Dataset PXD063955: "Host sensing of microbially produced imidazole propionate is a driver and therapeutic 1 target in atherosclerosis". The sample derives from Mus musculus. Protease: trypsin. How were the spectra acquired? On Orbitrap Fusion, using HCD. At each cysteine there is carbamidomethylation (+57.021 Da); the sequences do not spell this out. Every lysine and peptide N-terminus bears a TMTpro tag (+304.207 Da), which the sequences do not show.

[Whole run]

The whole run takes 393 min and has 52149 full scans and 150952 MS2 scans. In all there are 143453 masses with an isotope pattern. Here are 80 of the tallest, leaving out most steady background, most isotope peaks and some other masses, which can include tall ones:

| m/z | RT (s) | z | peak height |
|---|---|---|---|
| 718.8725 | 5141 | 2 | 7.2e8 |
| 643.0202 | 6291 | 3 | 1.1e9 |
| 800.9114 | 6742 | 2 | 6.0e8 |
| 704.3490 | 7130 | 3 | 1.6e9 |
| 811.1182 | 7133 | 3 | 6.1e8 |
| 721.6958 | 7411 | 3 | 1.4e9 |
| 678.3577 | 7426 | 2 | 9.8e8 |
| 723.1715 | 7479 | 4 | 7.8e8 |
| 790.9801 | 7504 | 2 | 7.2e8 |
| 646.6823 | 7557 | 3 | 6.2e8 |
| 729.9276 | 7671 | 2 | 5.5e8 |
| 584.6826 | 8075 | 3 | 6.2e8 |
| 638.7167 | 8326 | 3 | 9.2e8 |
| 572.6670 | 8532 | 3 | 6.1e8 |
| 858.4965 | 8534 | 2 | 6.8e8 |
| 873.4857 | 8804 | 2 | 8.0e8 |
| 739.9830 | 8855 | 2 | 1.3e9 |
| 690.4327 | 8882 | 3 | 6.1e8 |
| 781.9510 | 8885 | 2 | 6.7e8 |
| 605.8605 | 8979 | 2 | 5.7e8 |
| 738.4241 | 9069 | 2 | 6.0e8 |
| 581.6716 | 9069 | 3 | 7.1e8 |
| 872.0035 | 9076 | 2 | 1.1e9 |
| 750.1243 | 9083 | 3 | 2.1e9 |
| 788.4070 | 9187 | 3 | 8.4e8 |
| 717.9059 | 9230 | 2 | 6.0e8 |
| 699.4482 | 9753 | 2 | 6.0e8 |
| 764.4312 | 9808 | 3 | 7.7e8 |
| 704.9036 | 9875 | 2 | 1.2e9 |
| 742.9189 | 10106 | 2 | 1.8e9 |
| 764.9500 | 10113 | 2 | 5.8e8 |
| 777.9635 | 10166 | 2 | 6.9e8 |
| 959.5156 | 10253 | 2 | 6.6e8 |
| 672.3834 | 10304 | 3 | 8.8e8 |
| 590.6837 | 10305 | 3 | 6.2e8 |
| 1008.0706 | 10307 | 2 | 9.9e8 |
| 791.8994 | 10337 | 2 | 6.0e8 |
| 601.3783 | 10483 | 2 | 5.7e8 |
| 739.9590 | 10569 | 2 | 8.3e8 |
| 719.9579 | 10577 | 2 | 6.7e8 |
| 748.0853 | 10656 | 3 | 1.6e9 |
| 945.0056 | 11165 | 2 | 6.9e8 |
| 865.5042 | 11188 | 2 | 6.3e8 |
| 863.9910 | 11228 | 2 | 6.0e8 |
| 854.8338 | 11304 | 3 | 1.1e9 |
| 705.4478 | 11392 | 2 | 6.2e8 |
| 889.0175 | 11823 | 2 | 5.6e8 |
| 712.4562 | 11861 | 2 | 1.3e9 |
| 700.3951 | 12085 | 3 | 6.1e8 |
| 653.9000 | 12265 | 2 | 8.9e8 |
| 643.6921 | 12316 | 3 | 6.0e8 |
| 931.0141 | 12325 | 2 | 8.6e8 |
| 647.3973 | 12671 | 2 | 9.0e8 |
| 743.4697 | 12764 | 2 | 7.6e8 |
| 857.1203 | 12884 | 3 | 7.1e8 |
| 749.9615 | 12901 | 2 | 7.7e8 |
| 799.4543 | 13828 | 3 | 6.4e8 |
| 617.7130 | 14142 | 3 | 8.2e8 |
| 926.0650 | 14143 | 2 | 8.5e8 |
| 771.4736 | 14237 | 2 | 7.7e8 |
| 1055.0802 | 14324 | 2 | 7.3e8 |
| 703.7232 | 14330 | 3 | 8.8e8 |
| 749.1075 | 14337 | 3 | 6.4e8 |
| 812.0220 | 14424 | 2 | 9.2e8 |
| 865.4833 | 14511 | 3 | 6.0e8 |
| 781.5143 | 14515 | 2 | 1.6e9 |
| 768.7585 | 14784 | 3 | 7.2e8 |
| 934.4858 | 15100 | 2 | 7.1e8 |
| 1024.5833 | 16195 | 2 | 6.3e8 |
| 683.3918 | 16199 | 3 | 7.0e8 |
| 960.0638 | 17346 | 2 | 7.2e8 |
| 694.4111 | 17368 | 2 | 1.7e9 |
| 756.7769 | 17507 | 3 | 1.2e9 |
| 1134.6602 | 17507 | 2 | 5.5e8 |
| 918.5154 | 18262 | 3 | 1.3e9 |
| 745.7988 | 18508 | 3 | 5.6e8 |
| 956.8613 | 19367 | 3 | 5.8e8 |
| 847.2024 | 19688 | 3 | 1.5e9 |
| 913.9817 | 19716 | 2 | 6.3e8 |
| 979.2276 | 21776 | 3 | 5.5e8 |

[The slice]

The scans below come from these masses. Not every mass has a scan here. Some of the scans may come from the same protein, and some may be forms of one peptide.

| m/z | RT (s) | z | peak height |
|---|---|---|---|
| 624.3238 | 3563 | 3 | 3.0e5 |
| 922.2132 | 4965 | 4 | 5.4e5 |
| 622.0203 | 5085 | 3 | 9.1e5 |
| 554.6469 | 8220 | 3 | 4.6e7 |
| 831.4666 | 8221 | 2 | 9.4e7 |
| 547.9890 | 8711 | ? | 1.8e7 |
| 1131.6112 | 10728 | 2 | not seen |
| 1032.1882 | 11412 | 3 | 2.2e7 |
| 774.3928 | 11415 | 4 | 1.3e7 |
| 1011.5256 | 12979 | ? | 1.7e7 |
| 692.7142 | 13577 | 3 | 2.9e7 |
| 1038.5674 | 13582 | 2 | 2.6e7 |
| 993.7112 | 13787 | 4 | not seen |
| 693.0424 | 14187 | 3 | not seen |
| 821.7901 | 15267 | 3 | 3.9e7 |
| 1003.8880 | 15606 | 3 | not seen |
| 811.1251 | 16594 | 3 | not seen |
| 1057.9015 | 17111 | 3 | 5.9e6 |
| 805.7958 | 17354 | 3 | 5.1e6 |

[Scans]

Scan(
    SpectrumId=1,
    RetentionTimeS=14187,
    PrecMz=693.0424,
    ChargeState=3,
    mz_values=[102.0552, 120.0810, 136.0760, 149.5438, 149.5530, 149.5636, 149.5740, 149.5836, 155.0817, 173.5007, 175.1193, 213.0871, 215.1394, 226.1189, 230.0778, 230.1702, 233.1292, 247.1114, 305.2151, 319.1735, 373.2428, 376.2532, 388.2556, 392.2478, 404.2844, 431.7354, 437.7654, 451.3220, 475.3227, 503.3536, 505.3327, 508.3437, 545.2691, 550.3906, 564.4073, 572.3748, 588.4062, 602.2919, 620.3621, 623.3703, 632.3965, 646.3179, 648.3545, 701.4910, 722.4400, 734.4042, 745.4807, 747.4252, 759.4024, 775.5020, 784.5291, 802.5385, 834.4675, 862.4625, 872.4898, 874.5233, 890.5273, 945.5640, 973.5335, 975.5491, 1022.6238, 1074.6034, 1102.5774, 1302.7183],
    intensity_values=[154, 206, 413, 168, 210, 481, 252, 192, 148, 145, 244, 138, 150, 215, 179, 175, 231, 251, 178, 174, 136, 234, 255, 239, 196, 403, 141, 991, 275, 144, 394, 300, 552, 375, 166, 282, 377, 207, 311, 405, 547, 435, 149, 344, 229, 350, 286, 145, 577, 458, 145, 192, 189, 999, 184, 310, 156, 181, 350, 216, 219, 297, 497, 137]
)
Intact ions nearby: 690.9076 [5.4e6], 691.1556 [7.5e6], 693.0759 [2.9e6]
Sequence: SLN[+0.9840]NQIETLLTPEGSR
P(correct): 90%
Close rivals: SLNN[+0.9840]QIETLLTPEGSR (5%)
Marked peaks (top candidate):
ion	m/z
immonium E	102.0552
y1	175.1193
cleaved tag	305.2151
y3	319.1735
b1	392.2478
b2	505.3327
y5	545.2691
b3	620.3621
y6	646.3179
b4	734.4042
y7	759.4024
a5	834.4675
b5	862.4625
y8	872.4898
y9	973.5335
b6	975.5491
y10	1102.5774

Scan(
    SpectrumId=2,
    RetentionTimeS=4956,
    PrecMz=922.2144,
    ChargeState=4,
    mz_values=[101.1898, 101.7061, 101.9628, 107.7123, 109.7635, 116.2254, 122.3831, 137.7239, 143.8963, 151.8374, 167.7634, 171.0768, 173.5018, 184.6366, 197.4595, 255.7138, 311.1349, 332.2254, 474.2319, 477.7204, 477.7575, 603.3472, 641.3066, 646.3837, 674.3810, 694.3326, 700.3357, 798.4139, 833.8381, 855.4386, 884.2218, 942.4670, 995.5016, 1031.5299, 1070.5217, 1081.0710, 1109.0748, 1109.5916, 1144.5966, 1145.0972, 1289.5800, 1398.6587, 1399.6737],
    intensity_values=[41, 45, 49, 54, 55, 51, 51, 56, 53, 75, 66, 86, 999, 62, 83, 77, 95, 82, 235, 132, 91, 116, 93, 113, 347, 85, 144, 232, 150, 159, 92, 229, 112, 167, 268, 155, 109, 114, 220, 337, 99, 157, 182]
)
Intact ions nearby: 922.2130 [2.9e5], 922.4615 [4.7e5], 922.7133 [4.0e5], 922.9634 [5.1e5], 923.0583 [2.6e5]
Sequence: GPSGAP[+15.9949]GP[+15.9949]DGNKGEAGAVGAP[+15.9949]GSAGASGPGGLP[+15.9949]GER
P(correct): 30%
Marked peaks:
ion	m/z
y4	474.2319
b4	603.3472
a5	646.3837
b5	674.3810
y8	798.4139
y9	855.4386
y10	942.4670
b16²⁺	995.5016
y12	1070.5217
b19²⁺	1109.0748
b20²⁺	1144.5966
b20²⁺+i	1145.0972
y16	1398.6587
y16+i	1399.6737

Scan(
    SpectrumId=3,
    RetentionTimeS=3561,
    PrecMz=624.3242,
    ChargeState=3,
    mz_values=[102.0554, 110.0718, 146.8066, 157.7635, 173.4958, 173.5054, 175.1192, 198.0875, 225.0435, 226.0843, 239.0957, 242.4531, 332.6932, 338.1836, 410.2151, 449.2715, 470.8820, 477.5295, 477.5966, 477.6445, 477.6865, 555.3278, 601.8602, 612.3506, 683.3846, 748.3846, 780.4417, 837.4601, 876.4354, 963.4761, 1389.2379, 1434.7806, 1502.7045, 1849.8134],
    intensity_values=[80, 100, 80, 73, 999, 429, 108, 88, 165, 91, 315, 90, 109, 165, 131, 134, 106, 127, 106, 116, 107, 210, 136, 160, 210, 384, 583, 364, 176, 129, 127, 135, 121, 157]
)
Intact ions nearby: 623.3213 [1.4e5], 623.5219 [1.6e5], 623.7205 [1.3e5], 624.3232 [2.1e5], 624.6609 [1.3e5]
Sequence: GSP[+15.9949]GEAGSAGPAGPP[+15.9949]GLR
P(correct): 70%
Marked peaks:
ion	m/z
immonium E	102.0554
y1	175.1192
b2	449.2715
y5	555.3278
y6	612.3506
y7	683.3846
b5	748.3846
y8	780.4417
y9	837.4601
b7	876.4354
b8	963.4761

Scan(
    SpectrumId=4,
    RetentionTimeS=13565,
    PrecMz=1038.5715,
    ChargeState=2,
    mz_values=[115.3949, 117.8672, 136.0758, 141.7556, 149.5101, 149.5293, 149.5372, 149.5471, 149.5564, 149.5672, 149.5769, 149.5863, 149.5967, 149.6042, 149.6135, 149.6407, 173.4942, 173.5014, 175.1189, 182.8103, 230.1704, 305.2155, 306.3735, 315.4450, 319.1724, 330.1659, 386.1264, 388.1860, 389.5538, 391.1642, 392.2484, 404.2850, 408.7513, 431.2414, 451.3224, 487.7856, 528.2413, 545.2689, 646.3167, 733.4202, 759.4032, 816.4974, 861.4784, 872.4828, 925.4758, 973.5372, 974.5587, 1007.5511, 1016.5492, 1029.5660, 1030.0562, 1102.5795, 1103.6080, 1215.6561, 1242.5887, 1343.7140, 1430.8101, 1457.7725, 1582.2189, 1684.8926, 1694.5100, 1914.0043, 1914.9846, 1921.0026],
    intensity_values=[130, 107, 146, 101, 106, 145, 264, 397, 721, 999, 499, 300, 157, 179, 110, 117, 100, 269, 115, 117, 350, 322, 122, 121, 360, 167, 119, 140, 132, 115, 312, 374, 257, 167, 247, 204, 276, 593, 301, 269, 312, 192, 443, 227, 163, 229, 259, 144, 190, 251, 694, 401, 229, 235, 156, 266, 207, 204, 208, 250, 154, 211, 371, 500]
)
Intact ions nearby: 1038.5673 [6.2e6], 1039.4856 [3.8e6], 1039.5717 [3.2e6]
Against scan 1, the neutral mass is about 0.98 Da lighter. Recurring here: that scan's y1, y3, y5, y6, y7, y8, y9 and y10. Shifted by that mass: that scan's b4 to 733.4202, b5 to 861.4784, b6 to 974.5587.
Sequence: SLNNQIETLLTPEGSR
P(correct): 99%
Marked peaks:
ion	m/z
y1	175.1189
cleaved tag	305.2155
y3	319.1724
b1	392.2484
y5-NH3	528.2413
y5	545.2689
y6	646.3167
b4	733.4202
y7	759.4032
b5	861.4784
y8	872.4828
y9	973.5372
b6	974.5587
p-H2O²⁺	1029.5660
p-NH3²⁺	1030.0562
y10	1102.5795
b7	1103.6080
y11	1215.6561
y12	1343.7140
b10	1430.8101
y13	1457.7725
y15	1684.8926

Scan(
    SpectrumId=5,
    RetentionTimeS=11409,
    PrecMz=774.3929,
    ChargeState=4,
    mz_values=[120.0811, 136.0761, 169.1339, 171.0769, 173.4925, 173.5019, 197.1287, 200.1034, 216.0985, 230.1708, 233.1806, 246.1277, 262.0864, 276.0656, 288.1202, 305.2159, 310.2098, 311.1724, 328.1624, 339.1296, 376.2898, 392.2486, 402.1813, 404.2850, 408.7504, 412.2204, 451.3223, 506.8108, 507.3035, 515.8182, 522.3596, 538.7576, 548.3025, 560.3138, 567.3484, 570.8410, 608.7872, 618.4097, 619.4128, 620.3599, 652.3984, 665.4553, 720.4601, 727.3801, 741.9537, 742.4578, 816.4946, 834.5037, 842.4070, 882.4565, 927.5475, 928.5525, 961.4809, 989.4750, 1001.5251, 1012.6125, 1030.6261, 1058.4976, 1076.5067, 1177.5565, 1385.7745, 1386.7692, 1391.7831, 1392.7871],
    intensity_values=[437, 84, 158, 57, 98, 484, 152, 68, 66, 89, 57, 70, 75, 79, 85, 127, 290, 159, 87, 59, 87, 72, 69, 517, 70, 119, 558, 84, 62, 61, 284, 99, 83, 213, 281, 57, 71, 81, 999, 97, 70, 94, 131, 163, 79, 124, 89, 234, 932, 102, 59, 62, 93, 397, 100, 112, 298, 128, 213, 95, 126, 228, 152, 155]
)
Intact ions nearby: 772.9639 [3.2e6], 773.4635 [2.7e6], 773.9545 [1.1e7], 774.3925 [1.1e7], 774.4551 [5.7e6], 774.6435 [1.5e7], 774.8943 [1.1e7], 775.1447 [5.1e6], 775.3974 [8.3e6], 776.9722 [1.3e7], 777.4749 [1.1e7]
Sequence: VYCDFSTGETCIQAQPVNTPAK
P(correct): 99%
Marked peaks:
ion	m/z
immonium F	120.0811
immonium Y	136.0761
int. PV-CO	169.1339
int. PV	197.1287
int. QA	200.1034
int. NT	216.0985
int. TC	262.0864
int. CD	276.0656
int. TGE	288.1202
cleaved tag	305.2159
y3²⁺	310.2098
int. PVN	311.1724
int. QAQ	328.1624
a1	376.2898
int. CIQ	402.1813
b1	404.2850
y5-H2O²⁺	408.7504
int. PVNT	412.2204
y1	451.3223
y7-H2O²⁺	506.8108
y7-NH3²⁺	507.3035
y7²⁺	515.8182
y2	522.3596
b2	567.3484
y8-H2O²⁺	570.8410
y3	619.4128
y4	720.4601
b3	727.3801
y5-H2O	816.4946
y5	834.5037
b4	842.4070
a5	961.4809
b5	989.4750
y16-NH3²⁺	1001.5251
y7-H2O	1012.6125
y7	1030.6261
b6-H2O	1058.4976
b6	1076.5067
b7	1177.5565

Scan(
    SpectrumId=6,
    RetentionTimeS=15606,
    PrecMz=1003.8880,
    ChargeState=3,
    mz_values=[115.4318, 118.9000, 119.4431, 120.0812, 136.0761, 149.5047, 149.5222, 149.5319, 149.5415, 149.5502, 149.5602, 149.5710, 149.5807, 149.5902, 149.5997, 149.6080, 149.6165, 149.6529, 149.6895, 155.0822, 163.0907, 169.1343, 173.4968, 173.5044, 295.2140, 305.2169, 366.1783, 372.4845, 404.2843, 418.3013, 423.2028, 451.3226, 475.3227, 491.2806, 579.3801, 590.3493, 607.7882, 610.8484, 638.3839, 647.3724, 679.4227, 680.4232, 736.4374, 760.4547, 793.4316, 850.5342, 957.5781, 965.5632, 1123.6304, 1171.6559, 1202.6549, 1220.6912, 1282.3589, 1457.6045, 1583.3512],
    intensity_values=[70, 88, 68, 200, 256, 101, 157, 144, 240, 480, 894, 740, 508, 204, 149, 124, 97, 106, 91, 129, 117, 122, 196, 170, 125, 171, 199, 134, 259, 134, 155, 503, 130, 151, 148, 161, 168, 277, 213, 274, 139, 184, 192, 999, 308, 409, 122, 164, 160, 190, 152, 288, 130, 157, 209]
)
Sequence: GEVGLPGLSGPVGPPGNPGTN[+0.9840]GLTGAK
P(correct): 99%
Marked peaks:
ion	m/z
cleaved tag	305.2169
int. PPGN	366.1783
int. PGNPG	423.2028
y1	451.3226
b2	491.2806
y3	579.3801
b3	590.3493
y10²⁺	610.8484
b4	647.3724
y4	680.4232
b5	760.4547
y14²⁺	793.4316
y6	850.5342
y7	965.5632
y9	1123.6304
y10	1220.6912

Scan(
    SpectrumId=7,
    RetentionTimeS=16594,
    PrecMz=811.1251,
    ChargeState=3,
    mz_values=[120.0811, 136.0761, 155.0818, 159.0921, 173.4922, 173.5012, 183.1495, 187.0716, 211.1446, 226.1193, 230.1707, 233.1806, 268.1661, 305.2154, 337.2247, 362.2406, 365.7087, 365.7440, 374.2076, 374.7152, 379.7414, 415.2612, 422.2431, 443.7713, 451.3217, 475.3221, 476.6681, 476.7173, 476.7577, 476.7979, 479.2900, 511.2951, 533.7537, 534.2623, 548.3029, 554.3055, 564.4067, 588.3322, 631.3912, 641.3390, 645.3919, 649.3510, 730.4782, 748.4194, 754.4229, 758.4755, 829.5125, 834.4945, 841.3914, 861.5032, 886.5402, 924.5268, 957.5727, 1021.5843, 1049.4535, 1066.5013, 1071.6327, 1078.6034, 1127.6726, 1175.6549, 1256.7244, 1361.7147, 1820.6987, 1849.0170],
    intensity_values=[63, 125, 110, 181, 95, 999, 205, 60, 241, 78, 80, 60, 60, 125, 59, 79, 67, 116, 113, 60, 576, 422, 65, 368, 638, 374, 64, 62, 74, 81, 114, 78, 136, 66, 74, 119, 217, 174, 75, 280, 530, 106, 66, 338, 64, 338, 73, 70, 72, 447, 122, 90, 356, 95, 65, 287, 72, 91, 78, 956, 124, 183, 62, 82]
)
Sequence: GLP[+15.9949]GIAGALGEPGPLGISGPPGAR
P(correct): 75%
Marked peaks:
ion	m/z
int. PGA	226.1193
int. GPL	268.1661
cleaved tag	305.2154
b1	362.2406
int. PGPLG	422.2431
b2	475.3221
y11²⁺	511.2951
y6	554.3055
y13²⁺	588.3322
y7	641.3390
b4	645.3919
a5	730.4782
y8	754.4229
b5	758.4755
b6	829.5125
b7	886.5402
y10	924.5268
b8	957.5727
y11	1021.5843
y12	1078.6034
b10	1127.6726
y13	1175.6549
b11	1256.7244
y15	1361.7147

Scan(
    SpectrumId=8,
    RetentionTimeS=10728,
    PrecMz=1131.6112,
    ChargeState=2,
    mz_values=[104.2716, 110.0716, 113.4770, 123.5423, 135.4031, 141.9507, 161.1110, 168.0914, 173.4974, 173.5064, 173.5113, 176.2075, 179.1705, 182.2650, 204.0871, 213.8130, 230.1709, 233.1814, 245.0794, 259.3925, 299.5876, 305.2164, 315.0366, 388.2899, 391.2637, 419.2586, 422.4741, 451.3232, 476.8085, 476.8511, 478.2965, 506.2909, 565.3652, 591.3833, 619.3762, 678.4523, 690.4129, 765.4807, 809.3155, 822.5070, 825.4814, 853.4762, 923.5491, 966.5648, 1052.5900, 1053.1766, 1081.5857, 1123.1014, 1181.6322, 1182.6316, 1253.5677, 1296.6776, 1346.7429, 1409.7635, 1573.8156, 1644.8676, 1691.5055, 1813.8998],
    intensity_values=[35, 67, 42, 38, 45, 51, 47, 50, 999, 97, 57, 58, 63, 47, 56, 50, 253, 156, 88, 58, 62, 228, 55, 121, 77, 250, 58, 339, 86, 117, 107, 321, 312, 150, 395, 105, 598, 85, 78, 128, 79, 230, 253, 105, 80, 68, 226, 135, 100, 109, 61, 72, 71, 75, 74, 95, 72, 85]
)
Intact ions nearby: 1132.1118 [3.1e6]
Sequence: NSIAYLDEETGSLNK
P(correct): 99%
Marked peaks:
ion	m/z
int. DE	245.0794
cleaved tag	305.2164
a1	391.2637
b1	419.2586
y1	451.3232
a2	478.2965
b2	506.2909
y2	565.3652
a3	591.3833
b3	619.3762
y3	678.4523
b4	690.4129
y4	765.4807
y5	822.5070
a5	825.4814
b5	853.4762
y6	923.5491
b6	966.5648
y7	1052.5900
b7	1081.5857
p-NH3²⁺	1123.1014
y8	1181.6322
y8+i	1182.6316
y9	1296.6776
y10	1409.7635

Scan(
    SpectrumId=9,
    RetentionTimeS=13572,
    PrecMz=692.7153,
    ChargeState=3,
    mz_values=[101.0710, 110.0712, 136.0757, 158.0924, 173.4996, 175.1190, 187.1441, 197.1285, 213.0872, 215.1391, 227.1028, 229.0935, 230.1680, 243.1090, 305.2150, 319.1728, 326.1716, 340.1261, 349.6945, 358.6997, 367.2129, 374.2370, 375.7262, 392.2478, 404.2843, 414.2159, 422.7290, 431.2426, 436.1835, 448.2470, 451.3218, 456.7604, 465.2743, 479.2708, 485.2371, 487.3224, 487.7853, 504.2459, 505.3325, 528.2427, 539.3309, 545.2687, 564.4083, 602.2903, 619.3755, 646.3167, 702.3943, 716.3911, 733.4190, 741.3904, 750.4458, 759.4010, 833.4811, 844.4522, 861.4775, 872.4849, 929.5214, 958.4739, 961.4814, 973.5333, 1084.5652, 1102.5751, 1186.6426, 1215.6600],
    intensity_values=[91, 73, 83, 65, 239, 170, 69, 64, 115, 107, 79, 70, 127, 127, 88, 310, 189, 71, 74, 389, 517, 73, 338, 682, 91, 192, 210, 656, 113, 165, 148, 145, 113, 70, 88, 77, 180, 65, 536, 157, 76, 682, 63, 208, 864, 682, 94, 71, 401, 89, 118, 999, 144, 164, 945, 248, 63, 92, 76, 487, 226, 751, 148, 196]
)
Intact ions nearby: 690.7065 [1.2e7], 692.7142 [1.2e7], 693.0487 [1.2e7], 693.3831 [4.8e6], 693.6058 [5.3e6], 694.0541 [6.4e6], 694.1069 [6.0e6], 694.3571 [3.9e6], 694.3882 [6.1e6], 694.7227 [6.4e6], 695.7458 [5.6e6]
The same neutral mass as scan 4, in a different charge state and at about the same time. Recurring here: scan 4's y3, y5, y6, y7, y8, y9, y10 and y11.
Sequence: SLNNQIETLLTPEGSR
P(correct): 99%
Marked peaks:
ion	m/z
immonium Q	101.0710
y1-NH3	158.0924
y1	175.1190
int. TL-CO	187.1441
int. TL-H2O	197.1285
int. TL	215.1391
int. PE	227.1028
int. NN	229.0935
int. NQ	243.1090
cleaved tag	305.2150
y3	319.1728
b1	392.2478
int. NQIE	485.2371
b2-H2O	487.3224
b2	505.3325
y5-NH3	528.2427
y5	545.2687
b3	619.3755
y6	646.3167
b4-NH3	716.3911
b4	733.4190
y7-H2O	741.3904
y7	759.4010
a5	833.4811
b5-NH3	844.4522
b5	861.4775
y8	872.4849
y9	973.5333
y10-H2O	1084.5652
y10	1102.5751
b8-H2O	1186.6426
y11	1215.6600

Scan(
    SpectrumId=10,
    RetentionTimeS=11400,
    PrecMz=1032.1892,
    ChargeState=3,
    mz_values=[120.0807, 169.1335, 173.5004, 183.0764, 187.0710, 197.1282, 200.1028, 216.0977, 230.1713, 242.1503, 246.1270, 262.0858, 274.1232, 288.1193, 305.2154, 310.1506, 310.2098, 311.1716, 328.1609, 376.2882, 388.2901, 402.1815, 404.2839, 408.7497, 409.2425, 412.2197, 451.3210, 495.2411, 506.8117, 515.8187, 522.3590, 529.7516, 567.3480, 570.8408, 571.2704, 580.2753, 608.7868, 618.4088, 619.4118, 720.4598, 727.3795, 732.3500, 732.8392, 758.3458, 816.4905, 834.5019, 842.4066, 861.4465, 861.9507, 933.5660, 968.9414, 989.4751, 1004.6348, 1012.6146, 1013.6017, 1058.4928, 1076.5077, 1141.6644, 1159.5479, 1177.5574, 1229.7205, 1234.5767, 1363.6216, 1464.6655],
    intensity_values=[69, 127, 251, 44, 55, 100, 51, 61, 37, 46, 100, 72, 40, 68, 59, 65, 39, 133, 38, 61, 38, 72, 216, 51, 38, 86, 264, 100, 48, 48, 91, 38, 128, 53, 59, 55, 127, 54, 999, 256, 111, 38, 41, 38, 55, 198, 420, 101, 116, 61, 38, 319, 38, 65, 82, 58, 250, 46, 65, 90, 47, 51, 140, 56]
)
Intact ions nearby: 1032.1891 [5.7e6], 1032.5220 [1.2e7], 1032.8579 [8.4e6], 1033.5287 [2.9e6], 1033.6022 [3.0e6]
The same neutral mass as scan 5, at another charge and at about the same time. Shared peaks include scan 5's b7, y1, y2, y3, y3²⁺, y4, y5 and y7²⁺.
Sequence: VYCDFSTGETCIQAQPVNTPAK
P(correct): 99%
Marked peaks:
ion	m/z
immonium F	120.0807
int. PV-CO	169.1335
int. GE	187.0710
int. PV	197.1282
int. QA	200.1028
int. NT	216.0977
int. IQ	242.1503
int. CI-CO	246.1270
int. TC	262.0858
int. CI	274.1232
int. TGE	288.1193
cleaved tag	305.2154
y3²⁺	310.2098
int. PVN	311.1716
int. QAQ	328.1609
a1	376.2882
int. CIQ	402.1815
b1	404.2839
y5-H2O²⁺	408.7497
y5-NH3²⁺	409.2425
int. PVNT	412.2197
y1	451.3210
y7-H2O²⁺	506.8117
y7²⁺	515.8187
y2	522.3590
b2	567.3480
y8-H2O²⁺	570.8408
y3	619.4118
y4	720.4598
b3	727.3795
y5-H2O	816.4905
y5	834.5019
b4	842.4066
y6	933.5660
b5	989.4751
y7-H2O	1012.6146
y7-NH3	1013.6017
b6-H2O	1058.4928
b6	1076.5077
y8-NH3	1141.6644
b7-H2O	1159.5479
b7	1177.5574
y9	1229.7205
b8	1234.5767
b9	1363.6216
b10	1464.6655

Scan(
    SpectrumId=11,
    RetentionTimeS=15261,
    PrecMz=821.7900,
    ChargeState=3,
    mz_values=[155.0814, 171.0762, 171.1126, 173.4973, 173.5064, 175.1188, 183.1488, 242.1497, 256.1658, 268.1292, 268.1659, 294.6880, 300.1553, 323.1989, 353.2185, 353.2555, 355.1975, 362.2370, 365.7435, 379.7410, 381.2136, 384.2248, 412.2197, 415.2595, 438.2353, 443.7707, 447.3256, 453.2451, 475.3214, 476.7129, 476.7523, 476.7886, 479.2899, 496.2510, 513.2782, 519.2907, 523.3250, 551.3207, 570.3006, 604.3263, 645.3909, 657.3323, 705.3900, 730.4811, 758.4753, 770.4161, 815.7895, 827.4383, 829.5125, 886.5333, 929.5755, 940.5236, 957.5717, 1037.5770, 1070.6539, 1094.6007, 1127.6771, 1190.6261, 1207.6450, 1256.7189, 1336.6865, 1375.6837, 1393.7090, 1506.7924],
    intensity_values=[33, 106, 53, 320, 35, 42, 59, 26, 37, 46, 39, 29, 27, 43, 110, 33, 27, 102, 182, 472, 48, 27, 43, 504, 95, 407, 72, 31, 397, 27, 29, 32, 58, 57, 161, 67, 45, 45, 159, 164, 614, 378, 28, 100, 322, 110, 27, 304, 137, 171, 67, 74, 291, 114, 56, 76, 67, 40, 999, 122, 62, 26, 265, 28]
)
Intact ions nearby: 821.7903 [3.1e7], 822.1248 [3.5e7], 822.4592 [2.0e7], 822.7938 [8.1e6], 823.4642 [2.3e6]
Sequence: GLP[+15.9949]GIAGALGEP[+15.9949]GPLGISGPP[+15.9949]GAR
P(correct): 70%
Marked peaks:
ion	m/z
int. GP	155.0814
int. P[+15.9949]G	171.0762
int. GI	171.1126
y1	175.1188
int. GIA	242.1497
int. P[+15.9949]GP	268.1292
int. GPL	268.1659
int. LGE	300.1553
int. P[+15.9949]GIA	355.1975
b1	362.2370
int. P[+15.9949]GPL	381.2136
int. P[+15.9949]GIAG	412.2197
int. P[+15.9949]GPLG	438.2353
a2	447.3256
b2	475.3214
y5-NH3	496.2510
y5	513.2782
y11²⁺	519.2907
int. P[+15.9949]GPLGI	551.3207
y6	570.3006
y13²⁺	604.3263
b4	645.3909
y7	657.3323
a5	730.4811
b5	758.4753
y8	770.4161
p-H2O³⁺	815.7895
y9	827.4383
b6	829.5125
b7	886.5333
a8	929.5755
y10	940.5236
b8	957.5717
y11	1037.5770
b9	1070.6539
y12	1094.6007
b10	1127.6771
y13-NH3	1190.6261
y13	1207.6450
b11	1256.7189
y14	1336.6865
y15	1393.7090
y16	1506.7924

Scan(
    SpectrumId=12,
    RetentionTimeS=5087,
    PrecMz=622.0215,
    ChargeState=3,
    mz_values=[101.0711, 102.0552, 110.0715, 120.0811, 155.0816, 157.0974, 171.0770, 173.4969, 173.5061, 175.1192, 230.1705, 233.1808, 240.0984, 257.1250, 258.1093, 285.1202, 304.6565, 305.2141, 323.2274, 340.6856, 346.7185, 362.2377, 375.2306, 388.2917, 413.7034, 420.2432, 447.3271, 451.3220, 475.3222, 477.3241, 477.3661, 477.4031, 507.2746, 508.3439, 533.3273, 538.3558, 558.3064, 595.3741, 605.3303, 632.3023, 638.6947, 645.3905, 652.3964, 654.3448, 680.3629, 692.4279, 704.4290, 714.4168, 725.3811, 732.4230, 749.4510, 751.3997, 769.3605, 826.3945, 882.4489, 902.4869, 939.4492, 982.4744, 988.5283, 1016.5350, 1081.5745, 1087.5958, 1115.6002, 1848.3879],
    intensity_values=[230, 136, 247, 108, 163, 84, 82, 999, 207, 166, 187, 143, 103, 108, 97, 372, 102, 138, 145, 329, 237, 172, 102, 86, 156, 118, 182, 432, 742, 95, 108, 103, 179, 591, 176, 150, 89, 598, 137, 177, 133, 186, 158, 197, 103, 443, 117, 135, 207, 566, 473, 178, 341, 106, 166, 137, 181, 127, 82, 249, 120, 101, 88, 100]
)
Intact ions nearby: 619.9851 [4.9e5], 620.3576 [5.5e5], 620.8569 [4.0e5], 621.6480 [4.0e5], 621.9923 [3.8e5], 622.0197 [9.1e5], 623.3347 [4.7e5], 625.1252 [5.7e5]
Sequence: GLP[+15.9949]GSP[+15.9949]GNVGPSGK
P(correct): 75%
Marked peaks:
ion	m/z
int. GP	155.0816
int. VG	157.0974
int. P[+15.9949]G	171.0770
int. P[+15.9949]GS-H2O	240.0984
int. P[+15.9949]GS	258.1093
int. P[+15.9949]GN	285.1202
cleaved tag	305.2141
y4²⁺	346.7185
b1	362.2377
y5²⁺	375.2306
a2	447.3271
y1	451.3220
b2	475.3222
y2	508.3439
y9-NH3²⁺	558.3064
y3	595.3741
b4	645.3905
y4	692.4279
a5	704.4290
b5-H2O	714.4168
b5	732.4230
y5	749.4510
b7	902.4869
b8	1016.5350
b9	1115.6002

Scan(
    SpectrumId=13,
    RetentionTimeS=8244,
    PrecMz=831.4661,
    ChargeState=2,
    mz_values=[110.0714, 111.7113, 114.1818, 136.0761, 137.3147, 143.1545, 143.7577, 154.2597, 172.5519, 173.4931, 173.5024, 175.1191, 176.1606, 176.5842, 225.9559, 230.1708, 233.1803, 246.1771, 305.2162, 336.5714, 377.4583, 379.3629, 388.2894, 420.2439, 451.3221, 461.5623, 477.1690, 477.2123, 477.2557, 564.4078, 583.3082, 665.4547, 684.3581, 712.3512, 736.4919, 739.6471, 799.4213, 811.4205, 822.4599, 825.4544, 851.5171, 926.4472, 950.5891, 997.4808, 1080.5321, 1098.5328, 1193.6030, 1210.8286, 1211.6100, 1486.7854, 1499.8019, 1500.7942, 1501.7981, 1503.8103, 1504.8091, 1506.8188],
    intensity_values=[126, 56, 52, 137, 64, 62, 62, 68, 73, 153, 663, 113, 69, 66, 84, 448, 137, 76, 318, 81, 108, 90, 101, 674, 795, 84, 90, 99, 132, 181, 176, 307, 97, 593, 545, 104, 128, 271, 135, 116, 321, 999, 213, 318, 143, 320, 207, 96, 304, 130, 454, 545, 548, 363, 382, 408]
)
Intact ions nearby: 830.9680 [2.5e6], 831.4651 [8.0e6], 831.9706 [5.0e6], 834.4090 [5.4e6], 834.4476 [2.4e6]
Sequence: DYEVDATLK
P(correct): 99%
Marked peaks:
ion	m/z
immonium Y	136.0761
cleaved tag	305.2162
b1	420.2439
y1	451.3221
y2	564.4078
b2	583.3082
y3	665.4547
a3	684.3581
b3	712.3512
y4	736.4919
b4	811.4205
p-H2O²⁺	822.4599
y5	851.5171
b5	926.4472
y6	950.5891
b6	997.4808
b7-H2O	1080.5321
b7	1098.5328
b8-H2O	1193.6030
b8	1211.6100

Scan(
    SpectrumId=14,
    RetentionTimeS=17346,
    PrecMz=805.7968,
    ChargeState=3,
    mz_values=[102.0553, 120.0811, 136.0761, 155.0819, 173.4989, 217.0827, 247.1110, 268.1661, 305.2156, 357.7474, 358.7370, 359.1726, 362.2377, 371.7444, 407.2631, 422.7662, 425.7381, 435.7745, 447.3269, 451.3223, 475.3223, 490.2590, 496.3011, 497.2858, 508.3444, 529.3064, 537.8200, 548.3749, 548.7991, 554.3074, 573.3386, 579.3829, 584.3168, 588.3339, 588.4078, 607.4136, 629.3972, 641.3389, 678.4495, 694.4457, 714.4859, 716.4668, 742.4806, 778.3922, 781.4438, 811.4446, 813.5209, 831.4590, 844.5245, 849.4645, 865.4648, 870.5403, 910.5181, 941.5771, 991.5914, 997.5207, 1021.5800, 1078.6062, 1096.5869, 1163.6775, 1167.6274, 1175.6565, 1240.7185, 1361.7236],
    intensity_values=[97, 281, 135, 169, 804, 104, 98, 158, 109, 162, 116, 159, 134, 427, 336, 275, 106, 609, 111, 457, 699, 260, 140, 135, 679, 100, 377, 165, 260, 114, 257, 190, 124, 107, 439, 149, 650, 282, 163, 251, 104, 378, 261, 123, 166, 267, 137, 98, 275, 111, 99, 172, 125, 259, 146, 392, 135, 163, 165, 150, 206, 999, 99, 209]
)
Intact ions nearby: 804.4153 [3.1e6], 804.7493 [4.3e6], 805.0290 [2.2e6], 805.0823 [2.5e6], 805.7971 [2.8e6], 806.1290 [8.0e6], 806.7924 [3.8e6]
Sequence: GLPGIAGALGEPGPLGISGPPGAR
P(correct): 99%
Marked peaks:
ion	m/z
immonium E	102.0553
int. LPG	268.1661
cleaved tag	305.2156
b1	362.2377
a2	447.3269
b2	475.3223
y5	497.2858
y6	554.3074
y13²⁺	588.3339
b4	629.3972
y7	641.3389
a5	714.4859
b5	742.4806
y9	811.4446
b6	813.5209
b7	870.5403
b8	941.5771
y11	1021.5800
y12	1078.6062
y13	1175.6565
b11	1240.7185
y15	1361.7236
Likely also present: AYLESEVAISEELVQK, charge 3, m/z 806.12; its peaks: y1 451.3223, y2 579.3829, y3 678.4495, b4 781.4438, b6 997.5207, b7 1096.5869, b8 1167.6274

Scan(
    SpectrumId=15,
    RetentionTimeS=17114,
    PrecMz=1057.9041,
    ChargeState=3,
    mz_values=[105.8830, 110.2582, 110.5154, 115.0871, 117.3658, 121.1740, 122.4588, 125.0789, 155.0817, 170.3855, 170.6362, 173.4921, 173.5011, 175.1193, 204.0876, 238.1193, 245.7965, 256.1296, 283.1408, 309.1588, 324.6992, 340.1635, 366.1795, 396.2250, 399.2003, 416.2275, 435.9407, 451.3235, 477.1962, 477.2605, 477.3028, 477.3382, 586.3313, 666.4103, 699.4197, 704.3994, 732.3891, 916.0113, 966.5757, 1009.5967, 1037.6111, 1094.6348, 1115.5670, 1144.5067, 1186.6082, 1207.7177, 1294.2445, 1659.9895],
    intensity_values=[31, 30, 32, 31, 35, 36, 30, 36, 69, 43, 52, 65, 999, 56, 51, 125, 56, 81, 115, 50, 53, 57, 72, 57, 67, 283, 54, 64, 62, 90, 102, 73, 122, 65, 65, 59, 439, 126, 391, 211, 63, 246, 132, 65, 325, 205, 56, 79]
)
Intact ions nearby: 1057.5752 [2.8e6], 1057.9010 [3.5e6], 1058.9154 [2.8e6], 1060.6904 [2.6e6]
Sequence: GPSGEPGTAGAPGTAGPQGLLGAPGILGLPGSR
P(correct): 90%
Marked peaks:
ion	m/z
int. PG	155.0817
y1	175.1193
int. PGT-H2O	238.1193
int. PGT	256.1296
int. GPQ	283.1408
int. GPQG	340.1635
int. PQGL	396.2250
y4-NH3	399.2003
y4	416.2275
y6	586.3313
y7	699.4197
b5	732.3891
y10	966.5757
y11	1037.6111
y12	1094.6348
b10	1115.5670
b11	1186.6082
y13	1207.7177

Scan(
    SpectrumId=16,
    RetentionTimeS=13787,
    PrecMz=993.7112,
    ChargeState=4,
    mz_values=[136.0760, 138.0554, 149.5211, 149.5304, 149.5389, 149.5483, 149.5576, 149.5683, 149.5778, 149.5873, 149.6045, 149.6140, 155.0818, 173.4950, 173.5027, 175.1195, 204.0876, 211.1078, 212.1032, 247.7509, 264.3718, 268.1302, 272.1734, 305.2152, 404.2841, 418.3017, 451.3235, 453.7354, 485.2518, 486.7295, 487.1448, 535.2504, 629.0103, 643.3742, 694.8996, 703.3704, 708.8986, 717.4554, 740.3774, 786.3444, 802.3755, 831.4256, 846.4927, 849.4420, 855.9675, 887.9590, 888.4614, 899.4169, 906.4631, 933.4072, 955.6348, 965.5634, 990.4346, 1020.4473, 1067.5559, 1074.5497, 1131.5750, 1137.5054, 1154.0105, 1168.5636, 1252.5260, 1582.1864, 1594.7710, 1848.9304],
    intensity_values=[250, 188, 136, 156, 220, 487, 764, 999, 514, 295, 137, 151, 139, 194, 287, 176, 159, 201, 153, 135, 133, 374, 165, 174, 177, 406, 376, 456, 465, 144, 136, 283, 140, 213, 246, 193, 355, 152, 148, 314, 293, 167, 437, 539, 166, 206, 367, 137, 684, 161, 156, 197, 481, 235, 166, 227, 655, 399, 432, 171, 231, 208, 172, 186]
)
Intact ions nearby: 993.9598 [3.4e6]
Sequence: no confident match

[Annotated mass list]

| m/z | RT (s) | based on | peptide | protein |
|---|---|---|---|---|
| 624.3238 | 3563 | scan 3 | GSP[+15.9949]GEAGSAGPAGPP[+15.9949]GLR (uncertain) | Col1a2, if the peptide is right |
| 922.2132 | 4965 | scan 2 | GPSGAP[+15.9949]GP[+15.9949]DGNKGEAGAVGAP[+15.9949]GSAGASGPGGLP[+15.9949]GER (only a guess) | Col1a2, if the peptide is right |
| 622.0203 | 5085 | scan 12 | GLP[+15.9949]GSP[+15.9949]GNVGPSGK (uncertain) | Col1a2, if the peptide is right |
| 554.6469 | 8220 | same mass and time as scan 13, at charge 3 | DYEVDATLK | Col1a2 |
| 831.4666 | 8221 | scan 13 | DYEVDATLK | Col1a2 |
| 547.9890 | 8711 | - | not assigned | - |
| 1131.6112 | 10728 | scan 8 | NSIAYLDEETGSLNK | Col1a2 |
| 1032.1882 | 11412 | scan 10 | VYCDFSTGETCIQAQPVNTPAK | Col1a2 |
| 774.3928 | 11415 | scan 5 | VYCDFSTGETCIQAQPVNTPAK | Col1a2 |
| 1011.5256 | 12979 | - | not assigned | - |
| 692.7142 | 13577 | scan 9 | SLNNQIETLLTPEGSR | Col1a2 |
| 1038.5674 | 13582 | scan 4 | SLNNQIETLLTPEGSR | Col1a2 |
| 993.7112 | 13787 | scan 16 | not assigned | - |
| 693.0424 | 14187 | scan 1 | SLN[+0.9840]NQIETLLTPEGSR (site uncertain) | Col1a2 |
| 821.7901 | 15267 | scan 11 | GLP[+15.9949]GIAGALGEP[+15.9949]GPLGISGPP[+15.9949]GAR (uncertain) | Col1a2, if the peptide is right |
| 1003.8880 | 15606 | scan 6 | GEVGLPGLSGPVGPPGNPGTN[+0.9840]GLTGAK | Col1a2 |
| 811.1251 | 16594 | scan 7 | GLP[+15.9949]GIAGALGEPGPLGISGPPGAR (uncertain) | Col1a2, if the peptide is right |
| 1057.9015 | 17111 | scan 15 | GPSGEPGTAGAPGTAGPQGLLGAPGILGLPGSR | Col1a2 |
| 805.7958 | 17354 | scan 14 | GLPGIAGALGEPGPLGISGPPGAR | Col1a2 |

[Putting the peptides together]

- Scans 1, 4, 5, 6, 8, 9, 10, 13, 14 and 15: 7 peptides of Collagen alpha-2(I) chain (Col1a2, Q01149). These scans cover residues 289-315, 853-885, 889-912, 1138-1162, 1199-1220 and 1280-1294 of its 1372 residues. Scans 2, 3, 7, 11 and 12 may belong here too.